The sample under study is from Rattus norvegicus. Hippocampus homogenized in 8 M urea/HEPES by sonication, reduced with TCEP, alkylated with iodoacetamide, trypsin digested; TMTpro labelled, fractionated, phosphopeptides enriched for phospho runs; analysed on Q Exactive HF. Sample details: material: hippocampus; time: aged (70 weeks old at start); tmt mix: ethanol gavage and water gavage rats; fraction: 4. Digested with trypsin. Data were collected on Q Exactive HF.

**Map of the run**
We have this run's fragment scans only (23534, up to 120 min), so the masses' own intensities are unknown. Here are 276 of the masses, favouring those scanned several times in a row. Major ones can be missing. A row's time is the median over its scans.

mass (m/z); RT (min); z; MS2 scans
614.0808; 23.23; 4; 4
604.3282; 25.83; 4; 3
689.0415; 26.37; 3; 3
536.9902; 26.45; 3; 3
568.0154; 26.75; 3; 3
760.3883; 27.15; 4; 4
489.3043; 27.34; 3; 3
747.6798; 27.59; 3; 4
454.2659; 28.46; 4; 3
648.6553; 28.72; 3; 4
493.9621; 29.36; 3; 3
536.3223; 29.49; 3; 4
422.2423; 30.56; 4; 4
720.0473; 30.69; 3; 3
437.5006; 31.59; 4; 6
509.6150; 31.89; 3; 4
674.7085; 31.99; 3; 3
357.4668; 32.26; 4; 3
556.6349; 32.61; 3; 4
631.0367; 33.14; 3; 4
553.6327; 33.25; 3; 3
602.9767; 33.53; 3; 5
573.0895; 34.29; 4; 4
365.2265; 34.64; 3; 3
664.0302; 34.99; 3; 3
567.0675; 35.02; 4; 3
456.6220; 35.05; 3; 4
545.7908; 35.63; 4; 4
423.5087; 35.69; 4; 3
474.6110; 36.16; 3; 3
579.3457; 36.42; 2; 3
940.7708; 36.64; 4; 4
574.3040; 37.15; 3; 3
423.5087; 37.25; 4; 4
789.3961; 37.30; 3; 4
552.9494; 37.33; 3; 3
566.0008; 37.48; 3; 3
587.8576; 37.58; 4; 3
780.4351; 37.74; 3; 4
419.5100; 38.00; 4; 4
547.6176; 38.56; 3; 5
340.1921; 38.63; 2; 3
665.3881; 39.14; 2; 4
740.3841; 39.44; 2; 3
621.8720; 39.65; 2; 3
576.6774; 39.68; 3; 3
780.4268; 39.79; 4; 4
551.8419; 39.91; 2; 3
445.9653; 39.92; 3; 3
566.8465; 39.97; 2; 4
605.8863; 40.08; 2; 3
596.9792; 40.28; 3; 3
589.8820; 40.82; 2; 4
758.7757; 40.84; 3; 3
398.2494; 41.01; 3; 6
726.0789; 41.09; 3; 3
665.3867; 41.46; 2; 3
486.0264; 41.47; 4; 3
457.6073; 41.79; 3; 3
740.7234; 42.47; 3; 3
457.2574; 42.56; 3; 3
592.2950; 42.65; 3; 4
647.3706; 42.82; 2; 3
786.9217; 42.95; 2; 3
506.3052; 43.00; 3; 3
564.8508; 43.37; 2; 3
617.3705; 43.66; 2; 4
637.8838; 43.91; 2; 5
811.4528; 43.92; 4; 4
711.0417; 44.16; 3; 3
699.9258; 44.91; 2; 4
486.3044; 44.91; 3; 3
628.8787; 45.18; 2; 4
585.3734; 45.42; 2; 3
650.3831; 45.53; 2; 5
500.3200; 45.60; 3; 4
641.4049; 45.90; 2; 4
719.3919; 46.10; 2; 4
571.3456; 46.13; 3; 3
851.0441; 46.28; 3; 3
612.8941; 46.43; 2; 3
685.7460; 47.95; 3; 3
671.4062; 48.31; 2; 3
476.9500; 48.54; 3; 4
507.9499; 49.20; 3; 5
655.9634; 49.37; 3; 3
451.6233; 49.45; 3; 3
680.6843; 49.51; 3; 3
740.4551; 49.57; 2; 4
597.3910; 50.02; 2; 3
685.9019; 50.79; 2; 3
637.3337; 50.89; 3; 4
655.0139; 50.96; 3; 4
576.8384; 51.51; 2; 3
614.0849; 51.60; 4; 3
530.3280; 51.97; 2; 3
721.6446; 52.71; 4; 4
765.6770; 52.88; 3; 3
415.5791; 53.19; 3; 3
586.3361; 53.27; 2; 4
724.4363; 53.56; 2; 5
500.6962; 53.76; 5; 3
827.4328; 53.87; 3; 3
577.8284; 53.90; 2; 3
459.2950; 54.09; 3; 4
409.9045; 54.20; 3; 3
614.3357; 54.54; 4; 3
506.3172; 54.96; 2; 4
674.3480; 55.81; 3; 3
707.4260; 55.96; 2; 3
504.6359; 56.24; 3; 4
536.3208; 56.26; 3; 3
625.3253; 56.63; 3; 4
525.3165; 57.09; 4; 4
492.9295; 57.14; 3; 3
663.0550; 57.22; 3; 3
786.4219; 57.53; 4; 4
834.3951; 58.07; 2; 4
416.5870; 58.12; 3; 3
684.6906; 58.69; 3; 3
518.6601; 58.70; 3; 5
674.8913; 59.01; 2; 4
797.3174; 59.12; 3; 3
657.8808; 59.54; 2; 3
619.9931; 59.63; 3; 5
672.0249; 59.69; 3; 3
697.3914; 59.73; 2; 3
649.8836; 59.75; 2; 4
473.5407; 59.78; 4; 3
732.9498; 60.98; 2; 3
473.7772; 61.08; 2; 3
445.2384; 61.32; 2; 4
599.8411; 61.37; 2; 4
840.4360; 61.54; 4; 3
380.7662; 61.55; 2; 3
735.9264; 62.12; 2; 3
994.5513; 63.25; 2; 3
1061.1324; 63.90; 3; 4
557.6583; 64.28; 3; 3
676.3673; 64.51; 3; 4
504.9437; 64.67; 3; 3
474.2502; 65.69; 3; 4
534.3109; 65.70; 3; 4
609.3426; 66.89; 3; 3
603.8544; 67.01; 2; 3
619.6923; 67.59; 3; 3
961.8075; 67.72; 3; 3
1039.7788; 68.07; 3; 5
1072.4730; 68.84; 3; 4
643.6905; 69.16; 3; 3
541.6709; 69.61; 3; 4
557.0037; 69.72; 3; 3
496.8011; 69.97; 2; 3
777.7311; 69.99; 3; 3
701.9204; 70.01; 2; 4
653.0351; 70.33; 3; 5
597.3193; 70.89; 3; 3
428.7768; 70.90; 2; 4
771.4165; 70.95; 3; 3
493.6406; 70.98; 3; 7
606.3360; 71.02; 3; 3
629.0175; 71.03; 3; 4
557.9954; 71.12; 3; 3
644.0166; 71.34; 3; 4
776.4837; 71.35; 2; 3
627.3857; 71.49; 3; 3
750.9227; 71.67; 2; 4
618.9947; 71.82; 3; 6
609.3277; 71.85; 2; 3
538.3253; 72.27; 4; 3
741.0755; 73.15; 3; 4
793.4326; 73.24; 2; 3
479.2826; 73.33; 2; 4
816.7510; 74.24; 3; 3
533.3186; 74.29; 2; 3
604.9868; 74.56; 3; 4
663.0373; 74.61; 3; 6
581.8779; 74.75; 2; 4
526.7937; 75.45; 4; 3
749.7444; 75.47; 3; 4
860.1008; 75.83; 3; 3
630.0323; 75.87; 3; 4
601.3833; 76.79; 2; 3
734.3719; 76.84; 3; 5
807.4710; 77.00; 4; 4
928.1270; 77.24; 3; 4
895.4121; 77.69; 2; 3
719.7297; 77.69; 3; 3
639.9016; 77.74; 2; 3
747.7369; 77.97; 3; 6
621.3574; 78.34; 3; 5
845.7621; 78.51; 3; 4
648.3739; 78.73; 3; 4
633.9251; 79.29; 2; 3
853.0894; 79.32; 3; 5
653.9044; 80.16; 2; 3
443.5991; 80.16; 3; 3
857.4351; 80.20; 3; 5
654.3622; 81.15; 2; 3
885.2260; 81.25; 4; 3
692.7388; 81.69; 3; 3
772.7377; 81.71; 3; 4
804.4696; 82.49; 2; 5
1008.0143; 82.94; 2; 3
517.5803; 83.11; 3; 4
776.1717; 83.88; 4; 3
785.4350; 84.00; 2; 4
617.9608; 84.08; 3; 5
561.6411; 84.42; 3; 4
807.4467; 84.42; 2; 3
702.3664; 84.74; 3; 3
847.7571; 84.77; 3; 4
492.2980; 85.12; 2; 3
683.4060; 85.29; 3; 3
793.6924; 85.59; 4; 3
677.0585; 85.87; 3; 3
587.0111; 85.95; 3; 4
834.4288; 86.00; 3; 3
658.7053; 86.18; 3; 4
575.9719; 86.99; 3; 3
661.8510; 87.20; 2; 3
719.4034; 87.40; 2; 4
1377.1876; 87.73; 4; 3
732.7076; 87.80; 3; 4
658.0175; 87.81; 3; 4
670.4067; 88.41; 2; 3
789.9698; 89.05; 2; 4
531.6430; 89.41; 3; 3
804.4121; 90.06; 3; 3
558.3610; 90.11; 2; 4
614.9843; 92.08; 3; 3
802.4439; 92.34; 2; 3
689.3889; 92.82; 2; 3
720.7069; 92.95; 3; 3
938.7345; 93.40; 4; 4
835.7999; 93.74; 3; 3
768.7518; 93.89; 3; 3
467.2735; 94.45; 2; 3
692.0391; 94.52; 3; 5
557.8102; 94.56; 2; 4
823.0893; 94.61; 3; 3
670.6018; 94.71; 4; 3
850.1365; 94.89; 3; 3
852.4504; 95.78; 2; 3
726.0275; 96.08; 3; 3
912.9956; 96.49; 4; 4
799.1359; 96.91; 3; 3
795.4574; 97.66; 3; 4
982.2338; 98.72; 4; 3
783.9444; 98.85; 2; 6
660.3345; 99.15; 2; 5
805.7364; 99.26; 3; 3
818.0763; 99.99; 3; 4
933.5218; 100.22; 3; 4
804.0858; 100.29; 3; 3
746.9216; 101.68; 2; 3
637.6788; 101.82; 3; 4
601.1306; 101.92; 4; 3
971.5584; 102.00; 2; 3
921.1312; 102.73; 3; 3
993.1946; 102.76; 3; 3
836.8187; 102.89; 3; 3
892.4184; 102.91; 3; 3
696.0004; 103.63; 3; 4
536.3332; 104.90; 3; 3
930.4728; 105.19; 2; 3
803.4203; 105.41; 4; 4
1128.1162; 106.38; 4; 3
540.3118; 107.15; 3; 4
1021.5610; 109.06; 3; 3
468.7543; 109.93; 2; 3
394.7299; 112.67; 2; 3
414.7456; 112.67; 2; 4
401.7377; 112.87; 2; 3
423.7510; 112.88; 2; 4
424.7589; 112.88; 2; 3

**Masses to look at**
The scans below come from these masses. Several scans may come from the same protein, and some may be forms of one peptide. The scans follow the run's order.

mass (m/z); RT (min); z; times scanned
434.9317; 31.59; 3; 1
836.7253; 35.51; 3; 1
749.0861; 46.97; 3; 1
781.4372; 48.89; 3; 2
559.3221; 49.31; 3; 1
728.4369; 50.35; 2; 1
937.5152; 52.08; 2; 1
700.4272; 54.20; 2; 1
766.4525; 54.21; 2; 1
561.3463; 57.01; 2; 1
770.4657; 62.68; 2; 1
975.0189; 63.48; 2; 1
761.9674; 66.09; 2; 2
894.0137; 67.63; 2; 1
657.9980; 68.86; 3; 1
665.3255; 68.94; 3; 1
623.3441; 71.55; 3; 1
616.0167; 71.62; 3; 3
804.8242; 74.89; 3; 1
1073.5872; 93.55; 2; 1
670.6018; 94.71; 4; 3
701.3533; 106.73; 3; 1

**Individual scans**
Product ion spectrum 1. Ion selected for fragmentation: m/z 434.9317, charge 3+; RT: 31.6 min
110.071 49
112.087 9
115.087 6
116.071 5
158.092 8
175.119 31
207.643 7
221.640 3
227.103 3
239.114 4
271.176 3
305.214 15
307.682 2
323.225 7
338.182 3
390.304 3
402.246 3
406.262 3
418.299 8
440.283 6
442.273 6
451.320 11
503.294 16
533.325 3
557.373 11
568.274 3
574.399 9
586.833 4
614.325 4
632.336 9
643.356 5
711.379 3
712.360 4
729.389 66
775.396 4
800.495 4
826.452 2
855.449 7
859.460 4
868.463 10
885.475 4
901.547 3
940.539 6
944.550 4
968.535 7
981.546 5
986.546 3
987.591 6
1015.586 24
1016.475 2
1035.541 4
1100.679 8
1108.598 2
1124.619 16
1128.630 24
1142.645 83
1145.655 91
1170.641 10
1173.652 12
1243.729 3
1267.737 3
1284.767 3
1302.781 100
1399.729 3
Match: (tmtpro)-LRPETNLR
Reliability: confident, 99%
Marked peaks: 175.119 = y1, 402.246 = y3, 503.294 = y4, 632.336 = y5, 729.389 = y6, 418.299 = b1, 574.399 = b2, 800.495 = b4, 901.547 = b5, 1015.586 = b6, 158.092 = y1-NH3, 271.176 = y2-NH3, 614.325 = y5-H2O, 711.379 = y6-H2O, 712.360 = y6-NH3, 868.463 = y7-NH3, 557.373 = b2-NH3, 442.273 = b5-H2O++, 390.304 = a1, 987.591 = a6, 1302.781 = parent, 112.087 = Imm-R-NH3, 305.214 = intact tag

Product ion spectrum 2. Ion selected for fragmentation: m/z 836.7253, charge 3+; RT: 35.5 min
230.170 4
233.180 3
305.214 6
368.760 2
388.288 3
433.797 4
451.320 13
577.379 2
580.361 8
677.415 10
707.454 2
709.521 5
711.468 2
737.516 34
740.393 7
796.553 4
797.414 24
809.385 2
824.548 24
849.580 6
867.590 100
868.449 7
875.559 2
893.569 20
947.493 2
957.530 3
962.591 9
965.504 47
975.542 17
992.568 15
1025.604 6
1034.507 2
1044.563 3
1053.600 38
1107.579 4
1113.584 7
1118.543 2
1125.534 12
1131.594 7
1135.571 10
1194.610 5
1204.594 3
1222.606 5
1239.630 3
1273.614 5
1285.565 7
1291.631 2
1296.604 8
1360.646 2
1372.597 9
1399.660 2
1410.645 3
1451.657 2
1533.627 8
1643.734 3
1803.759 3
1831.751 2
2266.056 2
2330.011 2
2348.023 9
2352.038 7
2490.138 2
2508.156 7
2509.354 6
Match: (tmtpro)-EREGEEFDNTC(cam)C(cam)PEK(tmtpro)
Reliability: fairly confident, 90%
Marked peaks: 451.320 = y1, 580.361 = y2, 677.415 = y3, 1034.507 = b6, 1296.604 = b8, 1410.645 = b9, 1831.751 = b12, 1803.759 = a12, 2508.156 = parent, 305.214 = intact tag

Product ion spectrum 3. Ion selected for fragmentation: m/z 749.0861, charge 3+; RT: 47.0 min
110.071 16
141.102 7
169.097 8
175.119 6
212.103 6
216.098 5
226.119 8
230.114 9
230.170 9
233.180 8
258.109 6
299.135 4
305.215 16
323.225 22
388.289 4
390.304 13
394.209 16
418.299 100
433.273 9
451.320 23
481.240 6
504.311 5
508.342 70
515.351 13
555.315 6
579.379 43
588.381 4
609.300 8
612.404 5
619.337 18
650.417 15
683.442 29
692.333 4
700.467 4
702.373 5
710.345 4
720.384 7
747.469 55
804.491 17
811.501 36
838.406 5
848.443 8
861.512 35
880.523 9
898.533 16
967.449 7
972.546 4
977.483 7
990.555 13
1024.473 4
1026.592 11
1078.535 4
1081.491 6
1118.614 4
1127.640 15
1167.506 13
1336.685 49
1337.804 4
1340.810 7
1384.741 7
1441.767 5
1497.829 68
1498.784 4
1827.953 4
Match: (tmtpro)-LPPAQSQTQEGGPAAGK(tmtpro)
Reliability: confident, 99%
Marked peaks: 451.320 = y1, 508.342 = y2, 579.379 = y3, 650.417 = y4, 747.469 = y5, 804.491 = y6, 861.512 = y7, 990.555 = y8, 1118.614 = y9, 1827.953 = y16, 418.299 = b1, 515.351 = b2, 612.404 = b3, 683.442 = b4, 811.501 = b5, 898.533 = b6, 1026.592 = b7, 1127.640 = b8, 1384.741 = b10, 1441.767 = b11, 1498.784 = b12, 972.546 = y8-H2O, 880.523 = b6-H2O, 390.304 = a1, 141.102 = int. PA-CO, 169.097 = int. PA, 212.103 = int. GGP, 216.098 = int. QS, 226.119 = int. GPA, 230.114 = int. QT, 258.109 = int. QE, 394.209 = int. PPAQ, 481.240 = int. PPAQS, 609.300 = int. PPAQSQ, 305.215 = intact tag

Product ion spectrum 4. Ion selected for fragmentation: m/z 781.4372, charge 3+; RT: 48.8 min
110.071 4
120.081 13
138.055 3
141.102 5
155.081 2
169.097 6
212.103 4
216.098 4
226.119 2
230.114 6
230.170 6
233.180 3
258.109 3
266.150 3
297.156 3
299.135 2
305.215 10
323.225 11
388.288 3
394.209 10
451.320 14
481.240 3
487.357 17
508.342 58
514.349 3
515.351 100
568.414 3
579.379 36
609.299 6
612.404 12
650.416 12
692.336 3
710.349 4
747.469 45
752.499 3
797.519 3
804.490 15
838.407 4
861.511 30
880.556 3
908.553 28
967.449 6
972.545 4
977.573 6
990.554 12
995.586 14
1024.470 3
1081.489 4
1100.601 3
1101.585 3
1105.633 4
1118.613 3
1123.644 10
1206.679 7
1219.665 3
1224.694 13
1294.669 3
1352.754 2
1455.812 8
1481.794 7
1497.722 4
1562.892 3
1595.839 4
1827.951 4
Relative to scan 3, this peptide measures about 97.05 Da heavier. The peaks in common include that scan's y3, y4, y5, y6, y7, y8, y9 and y16. Moved by the same mass: that scan's b1 to 515.351 (b2 here), b2 to 612.404 (b3 here), b5 to 908.553 (b6 here), b6 to 995.586 (b7 here), b7 to 1123.644 (b8 here).
Match: (tmtpro)-PLPPAQSQTQEGGPAAGK(tmtpro)
Reliability: confident, 99%
Marked peaks: 451.320 = y1, 508.342 = y2, 579.379 = y3, 650.416 = y4, 747.469 = y5, 804.490 = y6, 861.511 = y7, 990.554 = y8, 1118.613 = y9, 1219.665 = y10, 1827.951 = y16, 515.351 = b2, 612.404 = b3, 908.553 = b6, 995.586 = b7, 1123.644 = b8, 1224.694 = b9, 1352.754 = b10, 1481.794 = b11, 1595.839 = b13, 972.545 = y8-H2O, 1100.601 = y9-H2O, 1101.585 = y9-NH3, 977.573 = b7-H2O, 1105.633 = b8-H2O, 1206.679 = b9-H2O, 487.357 = a2, 880.556 = a6, 141.102 = int. PA-CO, 155.081 = int. GP, 169.097 = int. PA, 212.103 = int. GGP, 216.098 = int. QS, 226.119 = int. GPA, 230.114 = int. QT, 258.109 = int. QE, 266.150 = int. PPA, 297.156 = int. PAQ, 394.209 = int. PPAQ, 481.240 = int. PPAQS, 609.299 = int. PPAQSQ, 305.215 = intact tag

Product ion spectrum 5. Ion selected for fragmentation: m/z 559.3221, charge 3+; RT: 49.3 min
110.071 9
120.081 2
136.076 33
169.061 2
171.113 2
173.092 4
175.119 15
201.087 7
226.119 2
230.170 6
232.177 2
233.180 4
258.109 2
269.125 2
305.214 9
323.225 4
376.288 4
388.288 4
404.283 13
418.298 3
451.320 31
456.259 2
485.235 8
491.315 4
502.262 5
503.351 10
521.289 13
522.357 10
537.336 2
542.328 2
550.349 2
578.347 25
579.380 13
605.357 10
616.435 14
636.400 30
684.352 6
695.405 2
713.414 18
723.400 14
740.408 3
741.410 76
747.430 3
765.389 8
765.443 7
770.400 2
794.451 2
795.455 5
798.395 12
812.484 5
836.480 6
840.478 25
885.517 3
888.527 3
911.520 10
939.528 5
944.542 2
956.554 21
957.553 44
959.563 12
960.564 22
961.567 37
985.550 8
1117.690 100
Match: (tmtpro)-VSSYVAEGGAK(tmtpro)
Reliability: confident, 99%
Marked peaks: 451.320 = y1, 522.357 = y2, 579.380 = y3, 636.400 = y4, 765.443 = y5, 836.480 = y6, 404.283 = b1, 491.315 = b2, 578.347 = b3, 741.410 = b4, 840.478 = b5, 911.520 = b6, 747.430 = y5-H2O, 723.400 = b4-H2O, 376.288 = a1, 550.349 = a3, 713.414 = a4, 812.484 = a5, 258.109 = int. AEG, 136.076 = Imm-Y, 305.214 = intact tag

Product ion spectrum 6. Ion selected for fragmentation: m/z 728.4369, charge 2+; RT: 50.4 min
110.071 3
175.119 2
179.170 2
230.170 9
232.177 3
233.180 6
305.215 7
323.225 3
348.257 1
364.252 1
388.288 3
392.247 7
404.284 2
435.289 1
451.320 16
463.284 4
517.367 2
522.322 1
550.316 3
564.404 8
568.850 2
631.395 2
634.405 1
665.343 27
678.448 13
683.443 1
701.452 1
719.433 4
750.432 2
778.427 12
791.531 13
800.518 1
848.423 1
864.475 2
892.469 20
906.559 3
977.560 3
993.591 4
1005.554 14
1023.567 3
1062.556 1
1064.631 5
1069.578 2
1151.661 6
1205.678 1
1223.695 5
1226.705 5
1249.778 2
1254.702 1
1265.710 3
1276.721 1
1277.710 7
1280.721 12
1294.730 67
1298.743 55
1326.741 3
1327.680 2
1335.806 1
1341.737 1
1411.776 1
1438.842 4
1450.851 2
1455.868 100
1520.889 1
Match: (tmtpro)-SASDINLK(tmtpro)
Reliability: confident, 99%
Marked peaks: 451.320 = y1, 564.404 = y2, 678.448 = y3, 791.531 = y4, 906.559 = y5, 993.591 = y6, 1064.631 = y7, 392.247 = b1, 463.284 = b2, 550.316 = b3, 665.343 = b4, 778.427 = b5, 892.469 = b6, 1005.554 = b7, 364.252 = a1, 435.289 = a2, 522.322 = a3, 750.432 = a5, 864.475 = a6, 977.560 = a7, 719.433 = parent-H2O++, 1455.868 = parent, 305.215 = intact tag

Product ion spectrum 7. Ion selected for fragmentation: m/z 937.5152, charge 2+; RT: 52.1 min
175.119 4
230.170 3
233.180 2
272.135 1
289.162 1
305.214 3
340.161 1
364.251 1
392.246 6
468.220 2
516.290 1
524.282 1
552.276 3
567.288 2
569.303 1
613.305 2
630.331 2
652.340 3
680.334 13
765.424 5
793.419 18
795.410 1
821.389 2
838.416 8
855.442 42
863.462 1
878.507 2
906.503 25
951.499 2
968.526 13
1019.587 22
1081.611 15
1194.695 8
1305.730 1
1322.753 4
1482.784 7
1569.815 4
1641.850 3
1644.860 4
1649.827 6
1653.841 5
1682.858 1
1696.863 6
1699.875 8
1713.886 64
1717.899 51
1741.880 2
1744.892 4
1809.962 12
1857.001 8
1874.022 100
Match: (tmtpro)-SC(cam)QIIIPQNQVNR
Reliability: confident, 99%
Marked peaks: 175.119 = y1, 289.162 = y2, 516.290 = y4, 630.331 = y5, 855.442 = y7, 968.526 = y8, 1081.611 = y9, 1194.695 = y10, 1322.753 = y11, 1482.784 = y12, 392.246 = b1, 552.276 = b2, 680.334 = b3, 793.419 = b4, 906.503 = b5, 1019.587 = b6, 272.135 = y2-NH3, 613.305 = y5-NH3, 838.416 = y7-NH3, 951.499 = y8-NH3, 1305.730 = y11-NH3, 364.251 = a1, 524.282 = a2, 652.340 = a3, 765.424 = a4, 878.507 = a5, 1874.022 = parent, 340.161 = int. PQN, 468.220 = int. PQNQ, 567.288 = int. PQNQV, 305.214 = intact tag

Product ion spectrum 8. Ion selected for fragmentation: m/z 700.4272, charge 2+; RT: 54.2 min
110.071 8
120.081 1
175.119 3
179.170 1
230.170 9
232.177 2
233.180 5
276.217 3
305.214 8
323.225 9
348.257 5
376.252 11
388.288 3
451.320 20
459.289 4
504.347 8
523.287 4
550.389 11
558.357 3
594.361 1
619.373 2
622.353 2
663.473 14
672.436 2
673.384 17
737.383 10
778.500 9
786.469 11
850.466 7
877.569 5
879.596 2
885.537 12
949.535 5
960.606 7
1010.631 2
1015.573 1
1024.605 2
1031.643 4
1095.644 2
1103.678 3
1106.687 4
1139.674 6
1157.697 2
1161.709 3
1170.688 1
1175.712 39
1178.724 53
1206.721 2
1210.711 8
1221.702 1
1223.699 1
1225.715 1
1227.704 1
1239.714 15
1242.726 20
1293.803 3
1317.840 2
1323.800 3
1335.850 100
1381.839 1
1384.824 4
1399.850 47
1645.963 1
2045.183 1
Match: (tmtpro)-AM(ox)VDIVK(tmtpro)
Reliability: confident, 99%
Marked peaks: 451.320 = y1, 550.389 = y2, 663.473 = y3, 778.500 = y4, 877.569 = y5, 1024.605 = y6, 376.252 = b1, 523.287 = b2, 622.353 = b3, 737.383 = b4, 850.466 = b5, 949.535 = b6, 960.606 = y6-CH4SO, 459.289 = b2-CH4SO, 558.357 = b3-CH4SO, 673.384 = b4-CH4SO, 786.469 = b5-CH4SO, 885.537 = b6-CH4SO, 348.257 = a1, 594.361 = a3, 1399.850 = parent, 305.214 = intact tag

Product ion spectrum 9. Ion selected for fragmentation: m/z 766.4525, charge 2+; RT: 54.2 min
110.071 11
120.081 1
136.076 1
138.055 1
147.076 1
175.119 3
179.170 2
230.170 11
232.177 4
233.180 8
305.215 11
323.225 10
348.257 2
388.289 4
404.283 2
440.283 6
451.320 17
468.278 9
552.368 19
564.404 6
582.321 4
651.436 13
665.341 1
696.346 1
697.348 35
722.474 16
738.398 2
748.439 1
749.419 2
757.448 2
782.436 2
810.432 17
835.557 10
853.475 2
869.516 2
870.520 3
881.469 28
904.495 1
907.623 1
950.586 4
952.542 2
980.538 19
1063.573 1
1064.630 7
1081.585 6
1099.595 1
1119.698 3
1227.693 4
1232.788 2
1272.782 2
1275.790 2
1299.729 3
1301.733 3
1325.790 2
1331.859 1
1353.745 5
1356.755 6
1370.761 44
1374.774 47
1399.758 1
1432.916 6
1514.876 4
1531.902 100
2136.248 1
Match: (tmtpro)-YNDIAVTK(tmtpro)
Reliability: confident, 99%
Marked peaks: 451.320 = y1, 552.368 = y2, 651.436 = y3, 722.474 = y4, 835.557 = y5, 950.586 = y6, 1064.630 = y7, 468.278 = b1, 582.321 = b2, 697.348 = b3, 810.432 = b4, 881.469 = b5, 980.538 = b6, 1081.585 = b7, 1063.573 = b7-H2O, 440.283 = a1, 782.436 = a4, 853.475 = a5, 952.542 = a6, 757.448 = parent-H2O++, 1531.902 = parent, 136.076 = Imm-Y, 305.215 = intact tag

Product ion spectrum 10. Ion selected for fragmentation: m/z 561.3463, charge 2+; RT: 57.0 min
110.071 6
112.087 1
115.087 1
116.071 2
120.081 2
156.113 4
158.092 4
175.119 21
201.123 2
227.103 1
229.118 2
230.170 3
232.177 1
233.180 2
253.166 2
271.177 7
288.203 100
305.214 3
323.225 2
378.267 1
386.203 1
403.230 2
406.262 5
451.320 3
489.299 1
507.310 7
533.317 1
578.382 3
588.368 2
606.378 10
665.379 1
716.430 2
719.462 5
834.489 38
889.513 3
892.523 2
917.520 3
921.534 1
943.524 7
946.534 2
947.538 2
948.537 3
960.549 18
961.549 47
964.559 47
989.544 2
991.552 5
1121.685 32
Match: (tmtpro)-TTVLDLR
Reliability: confident, 99%
Marked peaks: 175.119 = y1, 288.203 = y2, 403.230 = y3, 716.430 = y6, 406.262 = b1, 507.310 = b2, 606.378 = b3, 719.462 = b4, 834.489 = b5, 158.092 = y1-NH3, 271.177 = y2-NH3, 386.203 = y3-NH3, 489.299 = b2-H2O, 588.368 = b3-H2O, 378.267 = a1, 578.382 = a3, 1121.685 = parent, 201.123 = int. TV, 229.118 = int. LD, 112.087 = Imm-R-NH3, 305.214 = intact tag

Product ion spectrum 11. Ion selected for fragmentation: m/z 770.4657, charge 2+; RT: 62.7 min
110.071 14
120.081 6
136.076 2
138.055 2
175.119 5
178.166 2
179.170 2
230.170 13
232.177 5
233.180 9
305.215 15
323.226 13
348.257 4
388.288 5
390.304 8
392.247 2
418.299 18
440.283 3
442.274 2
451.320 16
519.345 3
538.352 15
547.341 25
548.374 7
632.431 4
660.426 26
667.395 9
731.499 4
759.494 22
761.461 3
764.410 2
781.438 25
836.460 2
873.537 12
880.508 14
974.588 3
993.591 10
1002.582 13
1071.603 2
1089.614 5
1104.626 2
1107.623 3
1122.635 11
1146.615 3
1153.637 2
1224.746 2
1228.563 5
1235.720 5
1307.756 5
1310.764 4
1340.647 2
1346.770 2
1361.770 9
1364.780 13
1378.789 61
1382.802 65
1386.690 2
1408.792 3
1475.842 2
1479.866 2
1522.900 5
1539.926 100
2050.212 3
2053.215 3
Match: (tmtpro)-LELVNESK(tmtpro)
Reliability: confident, 99%
Marked peaks: 451.320 = y1, 538.352 = y2, 667.395 = y3, 781.438 = y4, 880.508 = y5, 993.591 = y6, 1122.635 = y7, 418.299 = b1, 547.341 = b2, 660.426 = b3, 759.494 = b4, 873.537 = b5, 1002.582 = b6, 1089.614 = b7, 764.410 = y4-NH3, 1104.626 = y7-H2O, 1071.603 = b7-H2O, 390.304 = a1, 519.345 = a2, 632.431 = a3, 731.499 = a4, 974.588 = a6, 761.461 = parent-H2O++, 1539.926 = parent, 305.215 = intact tag

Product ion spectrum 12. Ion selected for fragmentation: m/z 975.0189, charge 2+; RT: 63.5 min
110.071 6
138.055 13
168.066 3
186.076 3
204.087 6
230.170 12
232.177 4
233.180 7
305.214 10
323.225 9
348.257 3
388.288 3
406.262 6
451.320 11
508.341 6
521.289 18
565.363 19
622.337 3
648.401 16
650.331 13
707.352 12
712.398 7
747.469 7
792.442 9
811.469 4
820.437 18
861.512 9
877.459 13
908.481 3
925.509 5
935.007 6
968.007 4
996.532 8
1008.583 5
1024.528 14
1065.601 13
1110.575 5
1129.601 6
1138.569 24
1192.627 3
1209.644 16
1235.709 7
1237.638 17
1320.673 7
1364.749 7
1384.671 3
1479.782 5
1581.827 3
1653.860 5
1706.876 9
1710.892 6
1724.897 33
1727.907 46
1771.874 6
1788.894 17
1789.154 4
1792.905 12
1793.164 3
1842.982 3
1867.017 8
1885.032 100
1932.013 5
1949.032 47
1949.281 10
Match: (tmtpro)-TDEGLGFNVM(ox)GGK(tmtpro)
Reliability: confident, 99%
Marked peaks: 451.320 = y1, 508.341 = y2, 565.363 = y3, 712.398 = y4, 811.469 = y5, 925.509 = y6, 1129.601 = y8, 406.262 = b1, 521.289 = b2, 650.331 = b3, 707.352 = b4, 820.437 = b5, 877.459 = b6, 1024.528 = b7, 1138.569 = b8, 1237.638 = b9, 1384.671 = b10, 648.401 = y4-CH4SO, 747.469 = y5-CH4SO, 861.512 = y6-CH4SO, 908.481 = y6-NH3, 1008.583 = y7-CH4SO, 1065.601 = y8-CH4SO, 1235.709 = y10-CH4SO, 1364.749 = y11-CH4SO, 1479.782 = y12-CH4SO, 1320.673 = b10-CH4SO, 622.337 = a3, 792.442 = a5, 996.532 = a7, 1110.575 = a8, 1209.644 = a9, 1949.032 = parent, 305.214 = intact tag

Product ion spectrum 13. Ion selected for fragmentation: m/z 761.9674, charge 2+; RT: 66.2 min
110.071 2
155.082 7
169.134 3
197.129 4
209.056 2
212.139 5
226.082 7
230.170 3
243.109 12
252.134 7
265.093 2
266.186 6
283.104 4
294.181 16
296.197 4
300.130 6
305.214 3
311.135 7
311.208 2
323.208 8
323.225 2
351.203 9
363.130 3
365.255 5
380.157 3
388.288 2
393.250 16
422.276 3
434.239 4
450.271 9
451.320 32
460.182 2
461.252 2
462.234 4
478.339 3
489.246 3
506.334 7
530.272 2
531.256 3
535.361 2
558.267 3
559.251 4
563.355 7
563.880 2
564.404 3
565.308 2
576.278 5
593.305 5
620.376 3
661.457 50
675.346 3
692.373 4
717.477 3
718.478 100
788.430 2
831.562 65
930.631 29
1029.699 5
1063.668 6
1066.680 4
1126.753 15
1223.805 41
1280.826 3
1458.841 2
Match: NQGPPVVLGPIK(tmtpro)
Reliability: confident, 99%
Marked peaks: 451.320 = y1, 564.404 = y2, 661.457 = y3, 718.478 = y4, 831.562 = y5, 930.631 = y6, 1029.699 = y7, 1126.753 = y8, 563.880 = y8++, 1223.805 = y9, 1280.826 = y10, 243.109 = b2, 300.130 = b3, 593.305 = b6, 692.373 = b7, 226.082 = b2-NH3, 283.104 = b3-NH3, 380.157 = b4-NH3, 576.278 = b6-NH3, 675.346 = b7-NH3, 788.430 = b8-NH3, 565.308 = a6, 155.082 = int. GP, 169.134 = int. PV-CO, 197.129 = int. PV, 252.134 = int. GPP, 294.181 = int. PPV, 296.197 = int. PVV, 351.203 = int. GPPV, 393.250 = int. PPVV, 506.334 = int. PPVVL, 563.355 = int. PPVVLG, 305.214 = intact tag

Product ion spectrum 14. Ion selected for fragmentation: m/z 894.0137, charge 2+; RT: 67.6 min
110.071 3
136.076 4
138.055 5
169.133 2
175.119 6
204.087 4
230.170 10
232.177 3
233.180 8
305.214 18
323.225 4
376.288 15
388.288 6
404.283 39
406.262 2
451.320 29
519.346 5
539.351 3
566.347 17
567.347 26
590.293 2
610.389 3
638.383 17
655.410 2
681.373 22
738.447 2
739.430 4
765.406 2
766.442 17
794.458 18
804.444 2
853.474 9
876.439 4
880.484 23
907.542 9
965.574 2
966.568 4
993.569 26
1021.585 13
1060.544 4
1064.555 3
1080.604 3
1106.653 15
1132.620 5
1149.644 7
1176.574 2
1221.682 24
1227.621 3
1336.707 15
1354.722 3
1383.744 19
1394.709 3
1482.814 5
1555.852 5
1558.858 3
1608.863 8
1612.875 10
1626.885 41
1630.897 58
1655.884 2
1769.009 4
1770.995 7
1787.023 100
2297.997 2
Match: (tmtpro)-VYAQNLIDDK(tmtpro)
Reliability: confident, 99%
Marked peaks: 451.320 = y1, 566.347 = y2, 681.373 = y3, 794.458 = y4, 907.542 = y5, 1021.585 = y6, 1149.644 = y7, 1383.744 = y9, 404.283 = b1, 567.347 = b2, 638.383 = b3, 766.442 = b4, 880.484 = b5, 993.569 = b6, 1106.653 = b7, 1221.682 = b8, 1336.707 = b9, 1132.620 = y7-NH3, 376.288 = a1, 539.351 = a2, 610.389 = a3, 738.447 = a4, 965.574 = a6, 1787.023 = parent, 136.076 = Imm-Y, 305.214 = intact tag

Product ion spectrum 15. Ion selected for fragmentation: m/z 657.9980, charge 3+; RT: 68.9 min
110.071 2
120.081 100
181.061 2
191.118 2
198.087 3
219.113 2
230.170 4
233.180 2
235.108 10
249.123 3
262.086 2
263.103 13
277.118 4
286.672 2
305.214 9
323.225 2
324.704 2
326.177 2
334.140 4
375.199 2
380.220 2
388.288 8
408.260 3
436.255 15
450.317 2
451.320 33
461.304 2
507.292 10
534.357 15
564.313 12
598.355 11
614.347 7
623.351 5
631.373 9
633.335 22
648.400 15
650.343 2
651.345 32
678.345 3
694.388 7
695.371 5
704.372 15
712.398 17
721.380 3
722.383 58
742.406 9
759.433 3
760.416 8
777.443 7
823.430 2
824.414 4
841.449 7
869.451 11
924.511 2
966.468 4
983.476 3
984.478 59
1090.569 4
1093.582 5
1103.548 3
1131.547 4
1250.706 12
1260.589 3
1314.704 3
Match: (tmtpro)-MAGSAFDFENM(ox)K(tmtpro)
Reliability: confident, 99%
Marked peaks: 451.320 = y1, 598.355 = y2, 712.398 = y3, 841.449 = y4, 436.255 = b1, 507.292 = b2, 564.313 = b3, 651.345 = b4, 722.383 = b5, 869.451 = b6, 984.478 = b7, 1131.547 = b8, 1260.589 = b9, 534.357 = y2-CH4SO, 648.400 = y3-CH4SO, 694.388 = y3-H2O, 695.371 = y3-NH3, 777.443 = y4-CH4SO, 823.430 = y4-H2O, 824.414 = y4-NH3, 924.511 = y5-CH4SO, 633.335 = b4-H2O, 704.372 = b5-H2O, 966.468 = b7-H2O, 408.260 = a1, 623.351 = a4, 1103.548 = a8, 191.118 = int. AF-CO, 219.113 = int. AF, 235.108 = int. FD-CO, 249.123 = int. FE-CO, 262.086 = int. NM(ox), 263.103 = int. FD, 277.118 = int. FE, 334.140 = int. AFD, 120.081 = Imm-F, 305.214 = intact tag

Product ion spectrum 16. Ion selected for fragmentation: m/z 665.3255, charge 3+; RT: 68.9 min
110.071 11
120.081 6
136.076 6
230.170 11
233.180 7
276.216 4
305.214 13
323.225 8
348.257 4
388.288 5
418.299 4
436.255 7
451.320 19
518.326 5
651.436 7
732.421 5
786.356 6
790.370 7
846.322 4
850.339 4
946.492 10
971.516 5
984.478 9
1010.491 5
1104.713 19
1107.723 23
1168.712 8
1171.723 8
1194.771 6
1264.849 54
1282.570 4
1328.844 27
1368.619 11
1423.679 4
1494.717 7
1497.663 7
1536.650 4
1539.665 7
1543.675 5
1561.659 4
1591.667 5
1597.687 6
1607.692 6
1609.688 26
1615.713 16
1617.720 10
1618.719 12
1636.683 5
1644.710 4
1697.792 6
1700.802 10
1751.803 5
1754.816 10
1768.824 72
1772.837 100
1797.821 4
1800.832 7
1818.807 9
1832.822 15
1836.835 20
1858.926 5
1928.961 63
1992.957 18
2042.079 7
Match: (tmtpro)-MAGSAFDFENM(ox)K(tmtpro), carrying a sodium ion in place of a proton (+21.982 Da) at an undetermined site
Reliability: doubtful, 30%
Other possibilities: something else [leaning, 70%]
Marked peaks: 451.320 = y1, 1010.491 = y5, 436.255 = b1, 984.478 = b7, 1282.570 = b9, 946.492 = y5-CH4SO, 1423.679 = y10-CH4SO, 1494.717 = y11-CH4SO, 120.081 = Imm-F, 305.214 = intact tag

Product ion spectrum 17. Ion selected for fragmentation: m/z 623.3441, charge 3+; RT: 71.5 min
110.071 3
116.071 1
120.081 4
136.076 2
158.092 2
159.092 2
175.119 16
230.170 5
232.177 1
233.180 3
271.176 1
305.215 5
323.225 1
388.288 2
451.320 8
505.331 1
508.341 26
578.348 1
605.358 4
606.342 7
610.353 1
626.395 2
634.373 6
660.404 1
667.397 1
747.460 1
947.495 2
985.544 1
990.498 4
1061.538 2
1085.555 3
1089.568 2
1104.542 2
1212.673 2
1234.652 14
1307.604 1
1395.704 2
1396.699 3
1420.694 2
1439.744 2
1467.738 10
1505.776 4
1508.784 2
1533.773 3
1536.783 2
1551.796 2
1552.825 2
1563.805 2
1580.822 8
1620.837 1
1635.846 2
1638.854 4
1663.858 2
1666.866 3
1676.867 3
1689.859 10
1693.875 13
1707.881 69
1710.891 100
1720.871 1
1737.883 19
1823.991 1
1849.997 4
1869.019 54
Match: unidentified

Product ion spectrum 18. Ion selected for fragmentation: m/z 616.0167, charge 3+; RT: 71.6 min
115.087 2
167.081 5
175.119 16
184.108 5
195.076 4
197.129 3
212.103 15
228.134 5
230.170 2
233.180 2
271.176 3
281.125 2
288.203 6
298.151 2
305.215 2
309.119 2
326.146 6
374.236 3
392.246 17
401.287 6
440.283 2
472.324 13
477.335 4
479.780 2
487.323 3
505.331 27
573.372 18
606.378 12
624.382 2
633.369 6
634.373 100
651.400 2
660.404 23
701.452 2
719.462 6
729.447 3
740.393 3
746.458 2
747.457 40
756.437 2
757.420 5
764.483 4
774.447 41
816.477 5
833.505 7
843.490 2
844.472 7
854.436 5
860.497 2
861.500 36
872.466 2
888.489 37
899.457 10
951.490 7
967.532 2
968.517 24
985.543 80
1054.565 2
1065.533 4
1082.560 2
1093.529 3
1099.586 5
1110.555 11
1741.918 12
Match: (tmtpro)-SLELNPNNSTALLR
Reliability: confident, 99%
Marked peaks: 175.119 = y1, 288.203 = y2, 401.287 = y3, 472.324 = y4, 573.372 = y5, 660.404 = y6, 774.447 = y7, 888.489 = y8, 985.543 = y9, 1099.586 = y10, 392.246 = b1, 505.331 = b2, 634.373 = b3, 747.457 = b4, 861.500 = b5, 271.176 = y2-NH3, 756.437 = y7-H2O, 757.420 = y7-NH3, 967.532 = y9-H2O, 968.517 = y9-NH3, 1082.560 = y10-NH3, 487.323 = b2-H2O, 729.447 = b4-H2O, 843.490 = b5-H2O, 844.472 = b5-NH3, 477.335 = a2, 606.378 = a3, 719.462 = a4, 833.505 = a5, 184.108 = int. NP-CO, 212.103 = int. NP, 228.134 = int. LN, 326.146 = int. NPN, 305.215 = intact tag

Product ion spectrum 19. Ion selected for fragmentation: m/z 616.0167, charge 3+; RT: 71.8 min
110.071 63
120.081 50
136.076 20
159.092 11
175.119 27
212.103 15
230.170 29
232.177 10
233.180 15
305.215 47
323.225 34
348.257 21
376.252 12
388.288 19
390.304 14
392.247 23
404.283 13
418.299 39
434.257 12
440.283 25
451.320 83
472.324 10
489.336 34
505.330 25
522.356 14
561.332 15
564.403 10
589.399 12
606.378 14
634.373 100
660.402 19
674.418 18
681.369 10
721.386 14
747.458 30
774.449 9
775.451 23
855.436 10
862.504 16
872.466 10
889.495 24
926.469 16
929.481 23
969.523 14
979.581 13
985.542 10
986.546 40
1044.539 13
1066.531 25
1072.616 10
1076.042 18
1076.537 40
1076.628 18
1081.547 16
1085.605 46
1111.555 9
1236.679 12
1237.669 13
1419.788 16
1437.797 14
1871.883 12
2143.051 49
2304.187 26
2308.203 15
The same precursor as scan 18 and at about the same time. Recurring here: that scan's b2, b3, b4, y1, y4, y6, y7 and y9.
Match: (tmtpro)-SLELNPNNSTALLR
Reliability: confident, 99%
Marked peaks: 175.119 = y1, 472.324 = y4, 660.402 = y6, 774.449 = y7, 985.542 = y9, 392.247 = b1, 505.330 = b2, 634.373 = b3, 747.458 = b4, 606.378 = a3, 305.215 = intact tag

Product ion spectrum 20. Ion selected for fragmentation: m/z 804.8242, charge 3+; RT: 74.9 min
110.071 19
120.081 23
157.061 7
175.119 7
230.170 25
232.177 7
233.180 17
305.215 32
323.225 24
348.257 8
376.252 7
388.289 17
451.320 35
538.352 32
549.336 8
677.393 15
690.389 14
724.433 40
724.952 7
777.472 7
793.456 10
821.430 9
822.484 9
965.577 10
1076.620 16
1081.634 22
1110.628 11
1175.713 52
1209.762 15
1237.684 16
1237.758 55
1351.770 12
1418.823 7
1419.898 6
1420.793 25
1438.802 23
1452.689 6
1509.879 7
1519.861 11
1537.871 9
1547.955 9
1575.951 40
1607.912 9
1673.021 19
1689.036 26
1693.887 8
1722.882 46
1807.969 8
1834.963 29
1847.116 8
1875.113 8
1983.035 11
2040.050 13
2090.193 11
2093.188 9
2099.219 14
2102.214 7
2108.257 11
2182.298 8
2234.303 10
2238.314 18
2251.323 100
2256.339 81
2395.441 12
Match: (tmtpro)-PFQQK(tmtpro)PLQLWSK(tmtpro)
Reliability: confident, 99%
Marked peaks: 451.320 = y1, 538.352 = y2, 724.433 = y3, 965.577 = y5, 1175.713 = y7, 549.336 = b2, 677.393 = b3, 1237.758 = b5, 1575.951 = b8, 1689.036 = b9, 1875.113 = b10, 1847.116 = y10-NH3, 1209.762 = a5, 1547.955 = a8, 120.081 = Imm-F, 305.215 = intact tag

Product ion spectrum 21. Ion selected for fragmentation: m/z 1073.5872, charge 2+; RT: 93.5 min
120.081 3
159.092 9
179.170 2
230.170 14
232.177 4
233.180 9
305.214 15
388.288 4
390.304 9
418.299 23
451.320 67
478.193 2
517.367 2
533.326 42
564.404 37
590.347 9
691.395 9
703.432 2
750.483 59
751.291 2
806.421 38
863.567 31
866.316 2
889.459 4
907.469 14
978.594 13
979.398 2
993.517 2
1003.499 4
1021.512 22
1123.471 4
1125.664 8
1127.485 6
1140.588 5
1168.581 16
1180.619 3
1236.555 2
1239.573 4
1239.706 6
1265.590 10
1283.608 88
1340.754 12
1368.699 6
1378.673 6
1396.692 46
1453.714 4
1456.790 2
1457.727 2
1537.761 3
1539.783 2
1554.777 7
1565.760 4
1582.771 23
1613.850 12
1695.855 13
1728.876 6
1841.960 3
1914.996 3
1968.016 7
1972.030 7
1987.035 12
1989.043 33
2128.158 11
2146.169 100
Match: (tmtpro)-LDGTDTNFDIWIK(tmtpro)
Reliability: confident, 99%
Marked peaks: 451.320 = y1, 564.404 = y2, 750.483 = y3, 863.567 = y4, 978.594 = y5, 1125.664 = y6, 1239.706 = y7, 1340.754 = y8, 1613.850 = y11, 1728.876 = y12, 418.299 = b1, 533.326 = b2, 590.347 = b3, 691.395 = b4, 806.421 = b5, 907.469 = b6, 1021.512 = b7, 1168.581 = b8, 1283.608 = b9, 1396.692 = b10, 1582.771 = b11, 1695.855 = b12, 889.459 = b6-H2O, 1003.499 = b7-H2O, 1265.590 = b9-H2O, 1378.673 = b10-H2O, 390.304 = a1, 993.517 = a7, 1140.588 = a8, 1368.699 = a10, 1554.777 = a11, 2146.169 = parent, 478.193 = int. DTNF, 120.081 = Imm-F, 159.092 = Imm-W, 305.214 = intact tag

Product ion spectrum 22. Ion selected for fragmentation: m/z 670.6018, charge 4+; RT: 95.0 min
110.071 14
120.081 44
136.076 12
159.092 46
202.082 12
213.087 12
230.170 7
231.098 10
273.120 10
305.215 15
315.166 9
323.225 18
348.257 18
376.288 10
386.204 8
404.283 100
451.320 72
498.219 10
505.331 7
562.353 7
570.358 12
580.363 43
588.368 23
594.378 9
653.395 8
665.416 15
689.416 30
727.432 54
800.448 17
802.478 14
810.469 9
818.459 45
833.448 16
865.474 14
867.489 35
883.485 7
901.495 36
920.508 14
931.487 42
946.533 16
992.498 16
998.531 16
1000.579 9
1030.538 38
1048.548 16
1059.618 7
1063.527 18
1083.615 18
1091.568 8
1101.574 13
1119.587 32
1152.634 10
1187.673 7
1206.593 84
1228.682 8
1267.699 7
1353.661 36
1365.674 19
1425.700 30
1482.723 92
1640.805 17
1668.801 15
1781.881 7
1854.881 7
Match: (tmtpro)-VPSTETEALASNLMGM(ox)FEK(tmtpro)
Reliability: confident, 98%
Marked peaks: 451.320 = y1, 580.363 = y2, 727.432 = y3, 931.487 = y5, 404.283 = b1, 588.368 = b3, 689.416 = b4, 818.459 = b5, 1048.548 = b7, 1119.587 = b8, 562.353 = y2-H2O, 810.469 = y4-CH4SO, 867.489 = y5-CH4SO, 998.531 = y6-CH4SO, 570.358 = b3-H2O, 800.448 = b5-H2O, 901.495 = b6-H2O, 1030.538 = b7-H2O, 1101.574 = b8-H2O, 376.288 = a1, 202.082 = int. SN, 213.087 = int. TE-H2O, 231.098 = int. TE, 273.120 = int. ASN, 315.166 = int. SNL, 386.204 = int. LASN, 120.081 = Imm-F, 305.215 = intact tag

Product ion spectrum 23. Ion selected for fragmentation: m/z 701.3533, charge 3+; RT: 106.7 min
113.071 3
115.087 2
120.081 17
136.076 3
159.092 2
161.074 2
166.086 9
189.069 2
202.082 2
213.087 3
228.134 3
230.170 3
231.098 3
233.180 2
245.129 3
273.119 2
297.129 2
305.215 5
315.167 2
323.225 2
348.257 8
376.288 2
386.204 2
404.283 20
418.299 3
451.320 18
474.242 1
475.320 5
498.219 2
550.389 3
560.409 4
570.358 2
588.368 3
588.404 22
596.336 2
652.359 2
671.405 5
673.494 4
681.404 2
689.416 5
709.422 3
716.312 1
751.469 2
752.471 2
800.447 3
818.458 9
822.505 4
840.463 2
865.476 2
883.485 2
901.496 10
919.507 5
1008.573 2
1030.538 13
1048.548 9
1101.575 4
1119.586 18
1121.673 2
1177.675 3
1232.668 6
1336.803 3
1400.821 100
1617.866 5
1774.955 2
Relative to scan 22, this peptide measures about 577.34 Da lighter. Shared peaks include that scan's b1, b3, b4, b5, b7 and b8.
Match: (tmtpro)-VPSTETEALASNLMGMF
Reliability: confident, 99%
Marked peaks: 166.086 = y1, 297.129 = y2, 404.283 = b1, 588.368 = b3, 689.416 = b4, 818.458 = b5, 919.507 = b6, 1048.548 = b7, 1119.586 = b8, 1232.668 = b9, 1617.866 = b13, 570.358 = b3-H2O, 671.405 = b4-H2O, 800.447 = b5-H2O, 901.496 = b6-H2O, 1030.538 = b7-H2O, 1101.575 = b8-H2O, 376.288 = a1, 273.119 = int. ASN, 315.167 = int. SNL, 386.204 = int. LASN, 120.081 = Imm-F, 305.215 = intact tag

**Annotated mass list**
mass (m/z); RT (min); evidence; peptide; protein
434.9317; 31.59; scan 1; (tmtpro)-LRPETNLR; Grm5
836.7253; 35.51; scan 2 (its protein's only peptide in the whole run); (tmtpro)-EREGEEFDNTC(cam)C(cam)PEK(tmtpro); Kcnb2 (rests on one peptide)
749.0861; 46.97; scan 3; (tmtpro)-LPPAQSQTQEGGPAAGK(tmtpro); Map6
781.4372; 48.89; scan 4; (tmtpro)-PLPPAQSQTQEGGPAAGK(tmtpro); Map6
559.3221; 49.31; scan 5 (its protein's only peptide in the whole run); (tmtpro)-VSSYVAEGGAK(tmtpro); Aldh16a1 (rests on one peptide)
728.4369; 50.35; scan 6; (tmtpro)-SASDINLK(tmtpro); Shank3
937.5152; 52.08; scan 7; (tmtpro)-SC(cam)QIIIPQNQVNR; Gdi1 (or a close relative)
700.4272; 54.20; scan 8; (tmtpro)-AM(ox)VDIVK(tmtpro); Grm5 (or a close relative)
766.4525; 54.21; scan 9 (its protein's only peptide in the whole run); (tmtpro)-YNDIAVTK(tmtpro); Usp25 (rests on one peptide)
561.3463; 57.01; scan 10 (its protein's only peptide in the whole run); (tmtpro)-TTVLDLR; Stambpl1 (rests on one peptide)
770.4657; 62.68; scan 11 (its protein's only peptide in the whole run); (tmtpro)-LELVNESK(tmtpro); Nrsn2 (rests on one peptide)
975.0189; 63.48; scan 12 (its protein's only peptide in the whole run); (tmtpro)-TDEGLGFNVM(ox)GGK(tmtpro); Lin7a (rests on one peptide)
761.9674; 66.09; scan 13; NQGPPVVLGPIK(tmtpro); Map6
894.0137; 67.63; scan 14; (tmtpro)-VYAQNLIDDK(tmtpro); Shank3
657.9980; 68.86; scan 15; (tmtpro)-MAGSAFDFENM(ox)K(tmtpro); Gdi1
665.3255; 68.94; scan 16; (tmtpro)-MAGSAFDFENM(ox)K(tmtpro), carrying a sodium ion in place of a proton (+21.982 Da) at an undetermined site (only a guess); Gdi1, if the peptide is right
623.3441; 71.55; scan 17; unassigned; -
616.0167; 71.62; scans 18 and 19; (tmtpro)-SLELNPNNSTALLR; Sugt1
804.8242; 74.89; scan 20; (tmtpro)-PFQQK(tmtpro)PLQLWSK(tmtpro); Shank3
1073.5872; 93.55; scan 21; (tmtpro)-LDGTDTNFDIWIK(tmtpro); Sugt1
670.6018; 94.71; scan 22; (tmtpro)-VPSTETEALASNLMGM(ox)FEK(tmtpro); Gdi1
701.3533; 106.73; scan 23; (tmtpro)-VPSTETEALASNLMGMF; Gdi1

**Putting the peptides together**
- Scans 1 and 8: 2 peptides of Metabotropic glutamate receptor 5 (Grm5, P31424). These scans cover residues 200-206 and 343-350 of its 1203 residues. 1 of the peptides could also come from a close relative.
- Scans 3, 4 and 13: 3 peptides of Microtubule-associated protein 6 (Map6, Q63560). These scans cover residues 255-272 and 875-886 of its 952 residues.
- Scans 6, 14 and 20: 3 peptides of SH3 and multiple ankyrin repeat domains protein 3 (Shank3, Q9JLU4). These scans cover residues 96-105, 373-380 and 1668-1679 of its 1740 residues.
- Scans 7, 15, 22 and 23: 4 peptides of Rab GDP dissociation inhibitor alpha (Gdi1, P50398). These scans cover residues 119-137, 316-328 and 424-435 of its 447 residues. 1 of the peptides could also come from a close relative. Scan 16 may belong here too.
- Scans 18, 19 and 21: 2 peptides of Protein SGT1 homolog (Sugt1, B0BN85). These scans cover residues 71-84 and 108-120 of its 336 residues.